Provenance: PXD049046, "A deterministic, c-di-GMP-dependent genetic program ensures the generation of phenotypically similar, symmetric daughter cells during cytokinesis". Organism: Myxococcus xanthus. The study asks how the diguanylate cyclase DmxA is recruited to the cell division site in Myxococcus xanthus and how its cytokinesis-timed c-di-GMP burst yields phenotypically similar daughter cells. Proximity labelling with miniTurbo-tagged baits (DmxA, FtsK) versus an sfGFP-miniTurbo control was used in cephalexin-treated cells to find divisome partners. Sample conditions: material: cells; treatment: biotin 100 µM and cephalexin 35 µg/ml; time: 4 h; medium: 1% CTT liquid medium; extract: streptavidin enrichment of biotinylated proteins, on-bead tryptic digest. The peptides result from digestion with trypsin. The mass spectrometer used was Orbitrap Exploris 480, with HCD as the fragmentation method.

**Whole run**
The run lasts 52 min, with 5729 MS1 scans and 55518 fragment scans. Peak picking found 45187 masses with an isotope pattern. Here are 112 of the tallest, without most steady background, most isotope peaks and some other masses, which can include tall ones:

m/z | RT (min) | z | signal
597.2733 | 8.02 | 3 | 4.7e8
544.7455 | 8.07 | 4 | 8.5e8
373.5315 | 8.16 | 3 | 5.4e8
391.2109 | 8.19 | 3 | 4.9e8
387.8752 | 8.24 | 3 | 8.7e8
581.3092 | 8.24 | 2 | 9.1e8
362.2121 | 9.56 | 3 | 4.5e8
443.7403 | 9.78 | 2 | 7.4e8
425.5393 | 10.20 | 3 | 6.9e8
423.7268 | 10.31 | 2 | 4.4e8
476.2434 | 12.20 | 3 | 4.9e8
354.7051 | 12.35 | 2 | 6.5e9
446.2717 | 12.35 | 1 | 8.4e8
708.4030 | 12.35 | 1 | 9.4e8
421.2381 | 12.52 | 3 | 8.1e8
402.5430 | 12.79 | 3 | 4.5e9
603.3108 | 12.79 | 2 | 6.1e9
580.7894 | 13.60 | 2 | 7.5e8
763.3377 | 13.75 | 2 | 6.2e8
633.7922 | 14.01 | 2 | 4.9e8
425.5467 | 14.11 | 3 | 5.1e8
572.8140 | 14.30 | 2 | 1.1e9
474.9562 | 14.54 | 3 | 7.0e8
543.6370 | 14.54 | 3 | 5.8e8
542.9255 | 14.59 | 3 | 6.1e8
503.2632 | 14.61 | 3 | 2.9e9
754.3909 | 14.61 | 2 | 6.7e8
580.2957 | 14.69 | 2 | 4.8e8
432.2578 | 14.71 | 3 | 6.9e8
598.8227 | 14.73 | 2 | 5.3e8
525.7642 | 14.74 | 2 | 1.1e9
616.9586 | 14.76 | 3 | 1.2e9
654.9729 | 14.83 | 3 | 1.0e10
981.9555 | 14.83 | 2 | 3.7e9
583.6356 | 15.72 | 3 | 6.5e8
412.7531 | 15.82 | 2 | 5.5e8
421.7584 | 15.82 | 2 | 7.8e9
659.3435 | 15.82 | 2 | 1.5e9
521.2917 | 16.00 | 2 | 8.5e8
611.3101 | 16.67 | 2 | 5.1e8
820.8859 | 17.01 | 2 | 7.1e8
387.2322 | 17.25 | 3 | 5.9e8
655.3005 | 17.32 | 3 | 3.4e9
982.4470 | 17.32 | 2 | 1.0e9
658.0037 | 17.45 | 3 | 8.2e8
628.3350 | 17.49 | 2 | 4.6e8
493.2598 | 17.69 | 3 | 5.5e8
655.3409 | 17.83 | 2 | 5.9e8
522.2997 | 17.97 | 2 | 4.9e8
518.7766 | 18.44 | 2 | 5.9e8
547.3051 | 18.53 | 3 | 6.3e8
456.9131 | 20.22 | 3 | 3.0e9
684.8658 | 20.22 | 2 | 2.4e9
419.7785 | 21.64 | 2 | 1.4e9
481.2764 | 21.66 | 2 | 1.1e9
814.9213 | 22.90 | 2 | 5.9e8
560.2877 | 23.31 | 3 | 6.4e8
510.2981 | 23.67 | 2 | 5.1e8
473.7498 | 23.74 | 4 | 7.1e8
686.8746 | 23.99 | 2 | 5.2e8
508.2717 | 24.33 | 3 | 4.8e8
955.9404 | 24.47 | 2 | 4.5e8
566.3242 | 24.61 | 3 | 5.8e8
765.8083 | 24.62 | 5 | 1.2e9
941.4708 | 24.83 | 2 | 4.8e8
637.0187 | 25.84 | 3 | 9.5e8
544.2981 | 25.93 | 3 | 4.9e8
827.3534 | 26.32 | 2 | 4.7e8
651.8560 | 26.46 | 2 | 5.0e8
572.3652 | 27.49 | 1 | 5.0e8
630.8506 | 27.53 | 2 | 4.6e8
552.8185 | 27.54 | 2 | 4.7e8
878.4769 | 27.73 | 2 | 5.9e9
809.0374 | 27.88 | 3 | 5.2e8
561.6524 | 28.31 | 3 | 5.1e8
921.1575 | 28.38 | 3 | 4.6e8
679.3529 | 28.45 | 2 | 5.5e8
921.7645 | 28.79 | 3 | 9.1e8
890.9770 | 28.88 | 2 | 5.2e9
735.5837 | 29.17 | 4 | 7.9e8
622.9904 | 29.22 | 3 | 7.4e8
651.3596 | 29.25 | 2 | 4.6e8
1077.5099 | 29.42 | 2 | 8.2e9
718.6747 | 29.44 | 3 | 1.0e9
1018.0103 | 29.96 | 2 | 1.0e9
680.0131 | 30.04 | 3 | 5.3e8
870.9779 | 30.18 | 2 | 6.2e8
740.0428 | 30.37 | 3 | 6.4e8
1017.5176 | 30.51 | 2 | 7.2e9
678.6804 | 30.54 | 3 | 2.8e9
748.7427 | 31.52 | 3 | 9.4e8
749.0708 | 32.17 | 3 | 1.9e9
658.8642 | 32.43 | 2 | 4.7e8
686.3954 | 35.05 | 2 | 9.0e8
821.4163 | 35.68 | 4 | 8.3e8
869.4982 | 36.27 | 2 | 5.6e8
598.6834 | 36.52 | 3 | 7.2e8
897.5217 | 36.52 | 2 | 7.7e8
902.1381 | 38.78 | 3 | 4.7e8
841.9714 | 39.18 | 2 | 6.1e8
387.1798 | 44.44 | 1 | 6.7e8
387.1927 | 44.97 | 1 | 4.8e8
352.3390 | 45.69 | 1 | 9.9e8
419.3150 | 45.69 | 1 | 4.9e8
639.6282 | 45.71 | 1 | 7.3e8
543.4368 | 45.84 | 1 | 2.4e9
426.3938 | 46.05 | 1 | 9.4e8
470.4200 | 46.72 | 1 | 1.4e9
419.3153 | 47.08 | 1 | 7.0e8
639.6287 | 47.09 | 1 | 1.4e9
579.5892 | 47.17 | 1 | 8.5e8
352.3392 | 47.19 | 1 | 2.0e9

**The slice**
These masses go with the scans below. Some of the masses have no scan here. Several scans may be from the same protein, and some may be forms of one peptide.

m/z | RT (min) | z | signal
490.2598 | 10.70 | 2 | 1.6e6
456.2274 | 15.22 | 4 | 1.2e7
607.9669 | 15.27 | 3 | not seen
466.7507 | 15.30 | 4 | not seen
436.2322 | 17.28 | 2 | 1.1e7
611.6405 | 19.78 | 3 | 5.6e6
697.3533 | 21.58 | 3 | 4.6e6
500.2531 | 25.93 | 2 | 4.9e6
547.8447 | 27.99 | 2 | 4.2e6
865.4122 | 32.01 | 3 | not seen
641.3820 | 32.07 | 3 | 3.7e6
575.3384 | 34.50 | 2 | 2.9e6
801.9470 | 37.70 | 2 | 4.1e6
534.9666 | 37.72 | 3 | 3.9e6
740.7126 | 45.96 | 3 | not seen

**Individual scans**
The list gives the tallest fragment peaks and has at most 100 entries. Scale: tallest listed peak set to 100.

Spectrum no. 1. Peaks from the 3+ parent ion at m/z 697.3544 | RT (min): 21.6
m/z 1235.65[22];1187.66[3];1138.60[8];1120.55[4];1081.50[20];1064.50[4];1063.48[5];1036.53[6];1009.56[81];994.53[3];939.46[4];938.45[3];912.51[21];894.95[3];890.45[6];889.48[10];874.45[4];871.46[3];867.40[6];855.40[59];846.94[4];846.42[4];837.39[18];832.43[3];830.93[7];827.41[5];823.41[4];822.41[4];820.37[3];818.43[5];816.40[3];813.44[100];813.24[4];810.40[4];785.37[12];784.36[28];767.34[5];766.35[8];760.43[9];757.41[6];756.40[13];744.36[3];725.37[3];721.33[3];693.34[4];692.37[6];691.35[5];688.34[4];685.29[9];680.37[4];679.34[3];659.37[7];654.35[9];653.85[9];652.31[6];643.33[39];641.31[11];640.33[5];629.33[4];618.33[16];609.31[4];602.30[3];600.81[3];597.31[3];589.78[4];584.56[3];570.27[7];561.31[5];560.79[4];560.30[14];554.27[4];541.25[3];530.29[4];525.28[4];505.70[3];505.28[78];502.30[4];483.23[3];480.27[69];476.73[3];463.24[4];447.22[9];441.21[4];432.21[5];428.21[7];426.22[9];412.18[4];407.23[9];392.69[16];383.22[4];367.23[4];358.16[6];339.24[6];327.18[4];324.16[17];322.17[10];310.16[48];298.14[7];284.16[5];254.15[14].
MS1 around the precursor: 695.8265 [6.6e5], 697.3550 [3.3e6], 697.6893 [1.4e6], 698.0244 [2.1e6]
Annotated peaks:
254.15  internal PVG
298.14  internal APE
322.17  y5++
324.16  internal PEP
367.23  internal PVGL
383.22  y3
392.69  b5++
407.23  y7++
412.18  b4-H2O
426.22  internal K[Biotin]A
428.21  b6++
463.24  y4-NH3
476.73  b7++
480.27  y4
505.28  y9++
530.29  internal PVGLY
541.25  b8++
554.27  internal QK[Biotin]A
560.79  y10-H2O++
570.27  internal SQK[Biotin]
589.78  b9++
618.33  y11++
641.31  internal SQK[Biotin]A
643.33  y5
652.31  internal K[Biotin]APE
653.85  y12++
654.35  y12++ isotope
691.35  p-H2O+++
766.35  b5-H2O
767.34  b5-NH3
784.36  b5
813.44  y7
827.41  a6
830.93  y13++
837.39  b6-H2O
855.40  b6
912.51  y8
1009.56  y9
1063.48  b8-H2O
1081.50  b8
1138.60  y10
1235.65  y11
Sequence: VDSQK[Biotin]APEPVGLYPHAR [high]

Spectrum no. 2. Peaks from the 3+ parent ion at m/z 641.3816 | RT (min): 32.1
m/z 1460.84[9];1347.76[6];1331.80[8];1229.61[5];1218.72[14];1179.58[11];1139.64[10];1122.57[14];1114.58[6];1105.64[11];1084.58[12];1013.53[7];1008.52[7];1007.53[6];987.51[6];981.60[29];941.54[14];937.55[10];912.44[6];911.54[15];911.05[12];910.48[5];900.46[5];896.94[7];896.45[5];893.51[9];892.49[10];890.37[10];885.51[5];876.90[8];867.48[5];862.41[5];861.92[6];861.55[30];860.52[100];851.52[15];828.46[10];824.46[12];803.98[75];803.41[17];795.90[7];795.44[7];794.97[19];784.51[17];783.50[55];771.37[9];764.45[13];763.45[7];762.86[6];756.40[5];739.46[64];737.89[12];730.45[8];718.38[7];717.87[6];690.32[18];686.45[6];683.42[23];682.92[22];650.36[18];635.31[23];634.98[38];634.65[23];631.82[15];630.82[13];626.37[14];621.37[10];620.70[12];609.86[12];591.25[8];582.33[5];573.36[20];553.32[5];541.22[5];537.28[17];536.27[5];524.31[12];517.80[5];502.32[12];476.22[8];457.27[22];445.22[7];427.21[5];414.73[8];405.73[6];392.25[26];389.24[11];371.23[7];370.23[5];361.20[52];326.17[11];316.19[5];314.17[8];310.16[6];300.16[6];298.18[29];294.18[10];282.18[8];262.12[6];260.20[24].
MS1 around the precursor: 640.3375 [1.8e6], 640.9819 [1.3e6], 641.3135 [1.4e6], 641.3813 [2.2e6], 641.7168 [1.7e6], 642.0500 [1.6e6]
Annotated peaks:
260.20  y2
282.18  internal PIA
298.18  b3-H2O
314.17  internal AIE
316.19  b3
371.23  y3-H2O
389.24  y3
392.25  y7++
405.73  b7-H2O++
414.73  b7++
427.21  b4-H2O
445.22  b4
502.32  y4
524.31  internal PIAIE
573.36  y5
682.92  y12++
683.42  y12++ isotope
686.45  y6
730.45  y13-H2O++
739.46  y13++
783.50  y7
794.97  y14-H2O++
803.98  y14++
828.46  b7
851.52  y15-H2O++
860.52  y15++
911.05  y16++
911.54  y16++ isotope
941.54  b8
981.60  y9
1139.64  b10
Sequence: TTLEINRLPTPIAIELK [very high]
Probably co-isolated: TGNDELLGWFK (2+), giving y2 294.18, y4 537.28, y5 650.36, y6 763.45, y7 892.49

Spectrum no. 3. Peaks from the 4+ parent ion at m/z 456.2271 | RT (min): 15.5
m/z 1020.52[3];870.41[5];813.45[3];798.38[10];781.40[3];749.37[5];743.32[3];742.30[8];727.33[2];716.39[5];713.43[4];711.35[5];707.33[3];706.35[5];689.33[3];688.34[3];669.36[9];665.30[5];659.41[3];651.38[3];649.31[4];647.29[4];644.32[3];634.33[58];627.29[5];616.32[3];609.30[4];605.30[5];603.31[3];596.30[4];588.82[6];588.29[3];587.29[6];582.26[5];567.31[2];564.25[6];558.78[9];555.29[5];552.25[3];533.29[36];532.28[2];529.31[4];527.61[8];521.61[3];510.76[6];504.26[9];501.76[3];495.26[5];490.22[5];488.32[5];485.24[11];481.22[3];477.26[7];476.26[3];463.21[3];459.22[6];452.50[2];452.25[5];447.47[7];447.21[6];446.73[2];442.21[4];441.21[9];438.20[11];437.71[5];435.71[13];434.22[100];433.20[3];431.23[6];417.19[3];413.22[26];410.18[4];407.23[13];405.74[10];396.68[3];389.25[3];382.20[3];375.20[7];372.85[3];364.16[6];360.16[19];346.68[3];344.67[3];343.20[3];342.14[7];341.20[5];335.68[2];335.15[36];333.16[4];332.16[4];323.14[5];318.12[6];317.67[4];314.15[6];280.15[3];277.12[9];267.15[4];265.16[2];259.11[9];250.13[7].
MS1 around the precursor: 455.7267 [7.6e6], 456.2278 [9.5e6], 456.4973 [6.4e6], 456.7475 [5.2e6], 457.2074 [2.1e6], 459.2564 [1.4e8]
Annotated peaks:
314.15  y5++
344.67  b6-H2O++
372.85  y9+++
375.20  y3
435.71  y7++
485.24  y8++
490.22  y4
504.26  b4
532.28  b9-NH3++
558.78  y9++
587.29  b5-H2O
605.30  b5
609.30  y10++
627.29  y5
688.34  b6-H2O
689.33  b6-NH3
706.35  b6
870.41  y7
Sequence: ARFETTFVKDHDEAR [very high]
Probably co-isolated: EFTVVC[Carbamidomethyl]R (2+), giving b2 277.12, y2 335.15, y3 434.22, y4 533.29, y5 634.33, y6 781.40

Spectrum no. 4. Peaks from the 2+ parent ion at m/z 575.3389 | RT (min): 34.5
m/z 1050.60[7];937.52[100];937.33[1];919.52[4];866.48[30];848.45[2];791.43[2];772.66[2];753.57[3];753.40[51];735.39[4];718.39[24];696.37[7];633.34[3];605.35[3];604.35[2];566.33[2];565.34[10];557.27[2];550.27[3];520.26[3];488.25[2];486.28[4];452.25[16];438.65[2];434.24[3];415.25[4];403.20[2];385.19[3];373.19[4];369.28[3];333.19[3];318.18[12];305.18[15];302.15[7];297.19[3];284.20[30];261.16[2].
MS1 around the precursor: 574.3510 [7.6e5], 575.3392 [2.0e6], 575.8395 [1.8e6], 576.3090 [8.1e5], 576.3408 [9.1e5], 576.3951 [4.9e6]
Annotated peaks:
261.16  internal LF
284.20  b3
302.15  internal LGM
305.18  y3
373.19  internal ALGM
434.24  y4-H2O
452.25  y4
565.34  y5
566.33  p-H2O++
696.37  y6
735.39  y7-H2O
753.40  y7
866.48  y8
937.52  y9
1050.60  y10
Sequence: VIALGMLFTGK [very high]

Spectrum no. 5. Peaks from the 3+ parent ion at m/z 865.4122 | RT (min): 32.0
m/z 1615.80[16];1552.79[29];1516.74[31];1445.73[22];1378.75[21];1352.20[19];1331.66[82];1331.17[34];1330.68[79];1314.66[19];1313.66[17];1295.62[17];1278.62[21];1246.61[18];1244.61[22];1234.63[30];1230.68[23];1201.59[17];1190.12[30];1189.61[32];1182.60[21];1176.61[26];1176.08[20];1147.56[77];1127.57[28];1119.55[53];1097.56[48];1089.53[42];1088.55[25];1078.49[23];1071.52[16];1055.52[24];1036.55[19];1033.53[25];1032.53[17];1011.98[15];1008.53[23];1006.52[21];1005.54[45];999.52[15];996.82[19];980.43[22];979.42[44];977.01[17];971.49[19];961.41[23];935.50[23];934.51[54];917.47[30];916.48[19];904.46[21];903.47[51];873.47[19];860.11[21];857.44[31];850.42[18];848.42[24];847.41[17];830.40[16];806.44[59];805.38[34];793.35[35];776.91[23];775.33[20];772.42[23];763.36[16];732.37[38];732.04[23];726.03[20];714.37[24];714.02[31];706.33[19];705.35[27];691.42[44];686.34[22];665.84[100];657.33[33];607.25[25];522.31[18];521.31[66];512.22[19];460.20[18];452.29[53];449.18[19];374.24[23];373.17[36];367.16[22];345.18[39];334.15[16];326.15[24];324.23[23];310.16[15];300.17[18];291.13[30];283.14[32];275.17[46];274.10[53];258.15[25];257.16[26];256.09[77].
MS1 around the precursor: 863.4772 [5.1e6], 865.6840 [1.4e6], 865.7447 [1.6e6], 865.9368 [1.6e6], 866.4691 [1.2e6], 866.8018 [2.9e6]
Annotated peaks:
256.09  b3-H2O
257.16  y2-H2O
258.15  y2-NH3
274.10  b3
275.17  y2
326.15  internal PNN
373.17  b4
374.24  y3
449.18  internal DFW
460.20  b5
521.31  y4
657.33  y12-NH3++
665.84  y12++
691.42  y6
775.33  b8-H2O
793.35  b8
806.44  y7
916.48  y8-H2O
917.47  y8-NH3
934.51  y8
961.41  b9-H2O
979.42  b9
1005.54  y9
1078.49  b10
1313.66  y12-NH3
1314.66  y12-NH3 isotope
1330.68  y12
1445.73  y13
1516.74  y14
1615.80  y15
Sequence: DTGVSADFWVADPNNAQDGIFVQK [very high]

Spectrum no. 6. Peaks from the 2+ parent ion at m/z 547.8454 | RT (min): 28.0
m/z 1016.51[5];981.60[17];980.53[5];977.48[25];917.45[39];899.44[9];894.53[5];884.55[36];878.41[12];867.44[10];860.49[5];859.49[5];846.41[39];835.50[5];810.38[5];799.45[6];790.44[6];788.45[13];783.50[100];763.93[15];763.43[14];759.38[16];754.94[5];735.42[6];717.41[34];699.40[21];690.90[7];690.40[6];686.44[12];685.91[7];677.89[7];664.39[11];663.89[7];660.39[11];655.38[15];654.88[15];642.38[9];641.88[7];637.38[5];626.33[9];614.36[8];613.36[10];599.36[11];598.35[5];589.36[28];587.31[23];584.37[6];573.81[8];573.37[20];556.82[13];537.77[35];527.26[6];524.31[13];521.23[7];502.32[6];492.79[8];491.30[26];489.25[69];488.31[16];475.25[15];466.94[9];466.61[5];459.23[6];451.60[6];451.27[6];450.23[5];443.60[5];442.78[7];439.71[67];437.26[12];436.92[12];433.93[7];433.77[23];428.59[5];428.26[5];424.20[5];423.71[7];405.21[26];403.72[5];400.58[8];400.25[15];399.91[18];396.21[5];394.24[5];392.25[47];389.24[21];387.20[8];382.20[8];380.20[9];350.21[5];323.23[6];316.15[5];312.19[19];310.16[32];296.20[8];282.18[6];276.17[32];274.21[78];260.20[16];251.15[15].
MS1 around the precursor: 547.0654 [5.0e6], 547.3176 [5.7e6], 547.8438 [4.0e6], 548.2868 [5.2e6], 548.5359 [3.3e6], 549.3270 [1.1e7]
Relative to scan 2, this peptide measures about 827.45 Da lighter. Recurring here: scan 2's y2, y3, y4, y7, y7++ and y9. Shifted by that mass: scan 2's b10 to 312.19 (b3 here).
Annotated peaks:
260.20  y2
282.18  internal PIA
312.19  b3
389.24  y3
392.25  y7++
433.77  y8-H2O++
442.78  y8++
491.30  y9++
502.32  y4
524.31  internal PIAIE
783.50  y7
835.50  b8
884.55  y8
981.60  y9
Sequence: LPTPIAIELK [very high]

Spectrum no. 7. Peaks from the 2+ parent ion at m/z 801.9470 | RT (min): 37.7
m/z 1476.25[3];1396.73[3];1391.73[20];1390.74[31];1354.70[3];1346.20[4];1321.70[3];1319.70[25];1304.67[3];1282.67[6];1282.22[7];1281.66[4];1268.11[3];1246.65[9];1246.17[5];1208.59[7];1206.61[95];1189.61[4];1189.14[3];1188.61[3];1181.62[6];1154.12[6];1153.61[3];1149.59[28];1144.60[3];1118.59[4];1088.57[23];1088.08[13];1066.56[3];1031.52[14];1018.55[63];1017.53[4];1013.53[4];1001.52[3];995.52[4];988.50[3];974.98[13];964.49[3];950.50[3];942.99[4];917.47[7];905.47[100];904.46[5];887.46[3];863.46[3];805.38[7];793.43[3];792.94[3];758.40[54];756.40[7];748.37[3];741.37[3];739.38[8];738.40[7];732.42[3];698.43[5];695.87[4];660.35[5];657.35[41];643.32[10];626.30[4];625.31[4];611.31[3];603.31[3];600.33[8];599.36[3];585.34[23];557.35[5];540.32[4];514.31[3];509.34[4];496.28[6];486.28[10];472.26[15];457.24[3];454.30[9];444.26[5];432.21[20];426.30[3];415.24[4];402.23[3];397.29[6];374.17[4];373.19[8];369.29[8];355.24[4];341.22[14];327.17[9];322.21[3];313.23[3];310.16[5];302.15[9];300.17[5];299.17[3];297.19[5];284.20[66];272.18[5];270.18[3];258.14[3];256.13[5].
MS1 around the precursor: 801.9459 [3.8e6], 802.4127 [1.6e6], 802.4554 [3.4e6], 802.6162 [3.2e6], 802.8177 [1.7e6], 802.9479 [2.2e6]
Relative to scan 4, this peptide measures about 453.22 Da heavier. Shared peaks include that scan's b3. Moved by the same mass: that scan's y3 to 758.40 (y5 here), y4 to 905.47 (y6 here), y5 to 1018.55 (y7 here), y6 to 1149.59 (y8 here), y7 to 1206.61 (y9 here).
Annotated peaks:
284.20  b3
302.15  internal LGM
355.24  internal IALG
369.29  a4
373.19  internal ALGM
397.29  b4
415.24  internal LGML
426.30  a5
454.30  b5
557.35  a6
585.34  b6
600.33  y3
657.35  y4
660.35  y10++
695.87  y11++
698.43  b7
741.37  y5-NH3
758.40  y5
792.94  p-H2O++
793.43  p-NH3++
887.46  y6-H2O
905.47  y6
1001.52  y7-NH3
1018.55  y7
1149.59  y8
1188.61  y9-H2O
1206.61  y9
1319.70  y10
1390.74  y11
Sequence: VIALGMLFTGK[Biotin]AR [high]

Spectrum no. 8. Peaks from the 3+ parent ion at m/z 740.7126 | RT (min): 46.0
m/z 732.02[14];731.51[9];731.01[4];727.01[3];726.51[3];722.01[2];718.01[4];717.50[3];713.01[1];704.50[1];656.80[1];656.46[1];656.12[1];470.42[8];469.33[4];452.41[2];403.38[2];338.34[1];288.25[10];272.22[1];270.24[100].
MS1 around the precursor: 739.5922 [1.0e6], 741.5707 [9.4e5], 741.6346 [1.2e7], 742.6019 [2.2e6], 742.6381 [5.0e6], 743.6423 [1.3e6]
Annotated peaks: -
Sequence: unassigned

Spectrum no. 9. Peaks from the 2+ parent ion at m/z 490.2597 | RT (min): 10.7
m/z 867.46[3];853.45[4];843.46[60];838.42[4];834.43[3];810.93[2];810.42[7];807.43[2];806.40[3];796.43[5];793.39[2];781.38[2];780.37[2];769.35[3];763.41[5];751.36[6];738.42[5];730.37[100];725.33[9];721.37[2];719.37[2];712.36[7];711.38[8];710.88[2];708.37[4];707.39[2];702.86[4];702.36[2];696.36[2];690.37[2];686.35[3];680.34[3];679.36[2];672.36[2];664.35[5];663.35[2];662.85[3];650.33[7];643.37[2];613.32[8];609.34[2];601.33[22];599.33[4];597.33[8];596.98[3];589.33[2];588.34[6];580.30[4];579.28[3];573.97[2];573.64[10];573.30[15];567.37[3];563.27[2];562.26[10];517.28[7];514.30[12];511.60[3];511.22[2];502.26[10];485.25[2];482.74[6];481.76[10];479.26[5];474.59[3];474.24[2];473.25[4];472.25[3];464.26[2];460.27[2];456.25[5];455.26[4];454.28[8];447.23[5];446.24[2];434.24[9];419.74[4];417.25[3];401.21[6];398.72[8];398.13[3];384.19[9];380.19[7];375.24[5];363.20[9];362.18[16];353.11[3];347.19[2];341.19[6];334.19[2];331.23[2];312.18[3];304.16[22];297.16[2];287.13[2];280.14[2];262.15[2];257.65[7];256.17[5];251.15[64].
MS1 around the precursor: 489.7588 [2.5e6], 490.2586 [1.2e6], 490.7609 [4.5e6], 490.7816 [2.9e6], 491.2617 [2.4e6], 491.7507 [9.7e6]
Annotated peaks: -
Sequence: no peptide assigned
Seems to contain ions of: HLEVTPER (2+), giving b2 251.15, y2 304.16, b3 380.19, y3 401.21, b4 479.26, y4 502.26, y5 601.33, y6 730.37, b7 806.40, y7 843.46

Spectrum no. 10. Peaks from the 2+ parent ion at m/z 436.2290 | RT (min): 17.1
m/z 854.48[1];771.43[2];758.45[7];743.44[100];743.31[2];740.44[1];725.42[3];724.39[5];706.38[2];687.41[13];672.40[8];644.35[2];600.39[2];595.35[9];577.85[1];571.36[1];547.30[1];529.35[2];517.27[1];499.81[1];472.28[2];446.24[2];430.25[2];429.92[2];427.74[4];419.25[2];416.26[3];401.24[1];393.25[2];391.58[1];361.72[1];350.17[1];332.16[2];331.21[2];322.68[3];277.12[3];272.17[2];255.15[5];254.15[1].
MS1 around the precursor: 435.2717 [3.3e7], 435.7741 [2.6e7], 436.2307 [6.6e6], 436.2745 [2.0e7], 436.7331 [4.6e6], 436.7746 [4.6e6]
Annotated peaks:
277.12  b2
350.17  a3
393.25  y3
595.35  y5
706.38  y6-H2O
724.39  y6
Sequence: FETTFVK [high]

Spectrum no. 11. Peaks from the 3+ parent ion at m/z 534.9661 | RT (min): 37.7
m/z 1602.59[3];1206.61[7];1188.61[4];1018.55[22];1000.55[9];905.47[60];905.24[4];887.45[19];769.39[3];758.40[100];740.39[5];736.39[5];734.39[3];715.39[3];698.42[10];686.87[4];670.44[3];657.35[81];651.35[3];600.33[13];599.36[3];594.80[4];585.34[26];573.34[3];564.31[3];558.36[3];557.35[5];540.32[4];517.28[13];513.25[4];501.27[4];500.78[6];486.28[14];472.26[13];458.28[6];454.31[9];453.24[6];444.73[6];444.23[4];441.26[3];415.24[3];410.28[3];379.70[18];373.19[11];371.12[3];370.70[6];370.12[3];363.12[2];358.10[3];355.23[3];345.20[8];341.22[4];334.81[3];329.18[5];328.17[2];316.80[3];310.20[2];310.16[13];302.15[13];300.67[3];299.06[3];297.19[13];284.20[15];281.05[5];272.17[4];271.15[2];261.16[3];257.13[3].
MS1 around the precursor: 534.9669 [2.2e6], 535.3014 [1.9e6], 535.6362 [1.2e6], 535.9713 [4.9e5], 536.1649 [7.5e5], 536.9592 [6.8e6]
Same neutral mass as scan 7, at another charge and at about the same time. The peaks in common include that scan's b6, b7, y3, y4, y5, y6, y7 and y9.
Annotated peaks:
261.16  internal LF
284.20  b3
300.67  y3++
302.15  internal LGM
329.18  y4++
355.23  internal IALG
370.70  y5-H2O++
373.19  internal ALGM
379.70  y5++
444.23  y6-H2O++
453.24  y6++
454.31  b5
500.78  y7-H2O++
501.27  y7-NH3++
513.25  internal TGK[Biotin]
557.35  a6
585.34  b6
594.80  y9-H2O++
600.33  y3
651.35  y10-H2O++
657.35  y4
686.87  y11-H2O++
698.42  b7
740.39  y5-H2O
758.40  y5
887.45  y6-H2O
905.47  y6
1000.55  y7-H2O
1018.55  y7
1188.61  y9-H2O
1206.61  y9
Sequence: VIALGMLFTGK[Biotin]AR [high]

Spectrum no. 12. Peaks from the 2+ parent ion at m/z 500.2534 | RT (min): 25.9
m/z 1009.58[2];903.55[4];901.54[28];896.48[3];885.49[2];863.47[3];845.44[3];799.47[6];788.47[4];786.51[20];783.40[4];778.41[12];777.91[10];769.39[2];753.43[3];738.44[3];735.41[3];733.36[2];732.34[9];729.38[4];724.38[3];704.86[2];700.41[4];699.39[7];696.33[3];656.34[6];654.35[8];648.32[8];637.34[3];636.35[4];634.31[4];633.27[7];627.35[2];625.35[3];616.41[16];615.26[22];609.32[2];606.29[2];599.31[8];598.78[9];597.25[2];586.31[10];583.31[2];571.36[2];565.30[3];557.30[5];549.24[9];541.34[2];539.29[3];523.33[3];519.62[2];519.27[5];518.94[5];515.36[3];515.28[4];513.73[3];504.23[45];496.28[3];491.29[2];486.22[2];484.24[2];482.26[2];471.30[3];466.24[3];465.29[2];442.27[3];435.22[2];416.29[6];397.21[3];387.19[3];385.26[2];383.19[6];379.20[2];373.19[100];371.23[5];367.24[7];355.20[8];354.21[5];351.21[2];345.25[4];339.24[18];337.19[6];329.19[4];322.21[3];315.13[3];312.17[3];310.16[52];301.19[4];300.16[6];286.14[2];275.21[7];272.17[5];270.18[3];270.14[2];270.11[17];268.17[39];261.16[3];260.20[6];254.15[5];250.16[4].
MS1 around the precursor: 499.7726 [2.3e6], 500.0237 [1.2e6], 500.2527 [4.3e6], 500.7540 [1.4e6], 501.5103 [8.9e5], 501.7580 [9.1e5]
Annotated peaks:
250.16  b3-H2O
268.17  b3
339.24  a4
367.24  b4
486.22  y5-H2O
496.28  b5
504.23  y5
615.26  y6-H2O
633.27  y6
724.38  b7
732.34  y7
Sequence: IPGVELDAEG [low]

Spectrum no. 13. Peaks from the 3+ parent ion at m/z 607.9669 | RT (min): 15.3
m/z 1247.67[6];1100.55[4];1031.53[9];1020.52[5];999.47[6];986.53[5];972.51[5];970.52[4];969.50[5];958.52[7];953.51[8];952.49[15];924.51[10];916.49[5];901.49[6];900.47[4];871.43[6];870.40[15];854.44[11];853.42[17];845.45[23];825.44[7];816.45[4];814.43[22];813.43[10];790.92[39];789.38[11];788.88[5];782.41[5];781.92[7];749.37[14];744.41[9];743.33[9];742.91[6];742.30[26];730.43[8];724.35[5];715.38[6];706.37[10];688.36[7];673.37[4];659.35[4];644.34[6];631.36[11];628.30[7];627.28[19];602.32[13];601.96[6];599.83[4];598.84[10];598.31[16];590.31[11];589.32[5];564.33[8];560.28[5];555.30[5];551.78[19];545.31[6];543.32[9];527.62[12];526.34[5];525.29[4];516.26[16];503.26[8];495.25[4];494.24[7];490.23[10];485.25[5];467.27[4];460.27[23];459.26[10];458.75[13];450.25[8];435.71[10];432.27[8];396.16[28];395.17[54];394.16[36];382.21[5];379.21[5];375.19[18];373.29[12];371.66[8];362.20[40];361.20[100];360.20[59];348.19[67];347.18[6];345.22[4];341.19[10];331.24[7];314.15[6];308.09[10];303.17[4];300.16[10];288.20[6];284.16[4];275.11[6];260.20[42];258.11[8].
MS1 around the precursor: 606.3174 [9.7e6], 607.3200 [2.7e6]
Same neutral mass as scan 3, at another charge and at about the same time. Shared peaks include scan 3's y3, y4, y5, y5++, y7, y7++ and y8++.
Annotated peaks:
314.15  y5++
371.66  y6++
375.19  y3
435.71  y7++
485.25  y8++
490.23  y4
598.31  b10++
601.96  p-H2O+++
627.28  y5
724.35  b12++
742.30  y6
788.88  b13++
853.42  b7
870.40  y7
952.49  b8
Sequence: ARFETTFVKDHDEAR [high]

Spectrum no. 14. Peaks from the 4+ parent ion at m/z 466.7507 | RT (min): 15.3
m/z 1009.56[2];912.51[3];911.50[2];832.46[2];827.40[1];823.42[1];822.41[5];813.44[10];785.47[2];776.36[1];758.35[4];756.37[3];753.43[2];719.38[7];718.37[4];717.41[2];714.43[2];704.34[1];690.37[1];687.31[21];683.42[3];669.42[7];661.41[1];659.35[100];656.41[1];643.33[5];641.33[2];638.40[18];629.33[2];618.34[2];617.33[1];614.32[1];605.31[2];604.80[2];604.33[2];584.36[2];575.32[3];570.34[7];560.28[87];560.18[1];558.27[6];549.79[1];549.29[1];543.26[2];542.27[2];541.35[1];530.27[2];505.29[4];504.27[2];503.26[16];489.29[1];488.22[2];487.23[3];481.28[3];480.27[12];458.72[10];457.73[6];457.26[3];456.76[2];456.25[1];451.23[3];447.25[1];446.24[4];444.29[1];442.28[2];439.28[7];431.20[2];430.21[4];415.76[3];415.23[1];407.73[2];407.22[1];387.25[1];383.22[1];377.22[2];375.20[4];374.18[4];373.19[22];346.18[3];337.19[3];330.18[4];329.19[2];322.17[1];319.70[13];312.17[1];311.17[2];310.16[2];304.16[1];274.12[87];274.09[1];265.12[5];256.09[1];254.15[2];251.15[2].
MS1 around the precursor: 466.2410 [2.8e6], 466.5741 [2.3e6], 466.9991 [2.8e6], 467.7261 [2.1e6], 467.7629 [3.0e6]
Relative to scan 1, this peptide measures about 226.07 Da lighter. The peaks in common include scan 1's y5, y5++, y7, y7++, y8, y9, y9++ and y11++. Moved by the same mass: scan 1's b6 to 629.33.
Annotated peaks:
322.17  y5++
337.19  y9+++
383.22  y3
407.22  y7++
456.76  y8++
480.27  y4
505.29  y9++
618.34  y11++
629.33  b6
643.33  y5
813.44  y7
912.51  y8
1009.56  y9
Sequence: VDSQKAPEPVGLYPHAR [high]

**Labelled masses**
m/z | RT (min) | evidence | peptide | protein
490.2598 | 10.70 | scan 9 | unknown | -
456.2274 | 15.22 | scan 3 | ARFETTFVKDHDEAR | STAS/SEC14 domain-containing protein (Q1CW13)
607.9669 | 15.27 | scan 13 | ARFETTFVKDHDEAR | STAS/SEC14 domain-containing protein (Q1CW13)
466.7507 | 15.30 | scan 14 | VDSQKAPEPVGLYPHAR | 2-aminomuconate deaminase (A0AAE6FWS6)
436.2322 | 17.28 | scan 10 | FETTFVK | STAS/SEC14 domain-containing protein (Q1CW13)
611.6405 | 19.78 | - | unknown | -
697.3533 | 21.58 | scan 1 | VDSQK[Biotin]APEPVGLYPHAR | 2-aminomuconate deaminase (A0AAE6FWS6)
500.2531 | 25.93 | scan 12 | IPGVELDAEG (only a guess) | 2-aminomuconate deaminase (A0AAE6FWS6), if the peptide is right
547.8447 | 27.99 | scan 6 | LPTPIAIELK | 2-aminomuconate deaminase (A0AAE6FWS6)
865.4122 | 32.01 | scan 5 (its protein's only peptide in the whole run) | DTGVSADFWVADPNNAQDGIFVQK | Uncharacterized protein (A0AAE6FYV5) (rests on one peptide)
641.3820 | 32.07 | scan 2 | TTLEINRLPTPIAIELK | 2-aminomuconate deaminase (A0AAE6FWS6)
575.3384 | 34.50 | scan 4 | VIALGMLFTGK | STAS/SEC14 domain-containing protein (Q1CW13)
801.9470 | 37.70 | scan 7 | VIALGMLFTGK[Biotin]AR | STAS/SEC14 domain-containing protein (Q1CW13)
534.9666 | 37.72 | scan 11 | VIALGMLFTGK[Biotin]AR | STAS/SEC14 domain-containing protein (Q1CW13)
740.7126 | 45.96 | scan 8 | unknown | -

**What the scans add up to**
- Scans 1, 2, 6 and 14: 3 peptides of 2-aminomuconate deaminase (BHS09_04735, A0AAE6FWS6). These scans cover residues 8-24 and 119-135 of its 143 residues. Scan 12 may belong here too.
- Scans 3, 4, 7, 10, 11 and 13: 4 peptides of STAS/SEC14 domain-containing protein (MXAN_7297, Q1CW13). These scans cover residues 110-135 of its 150 residues.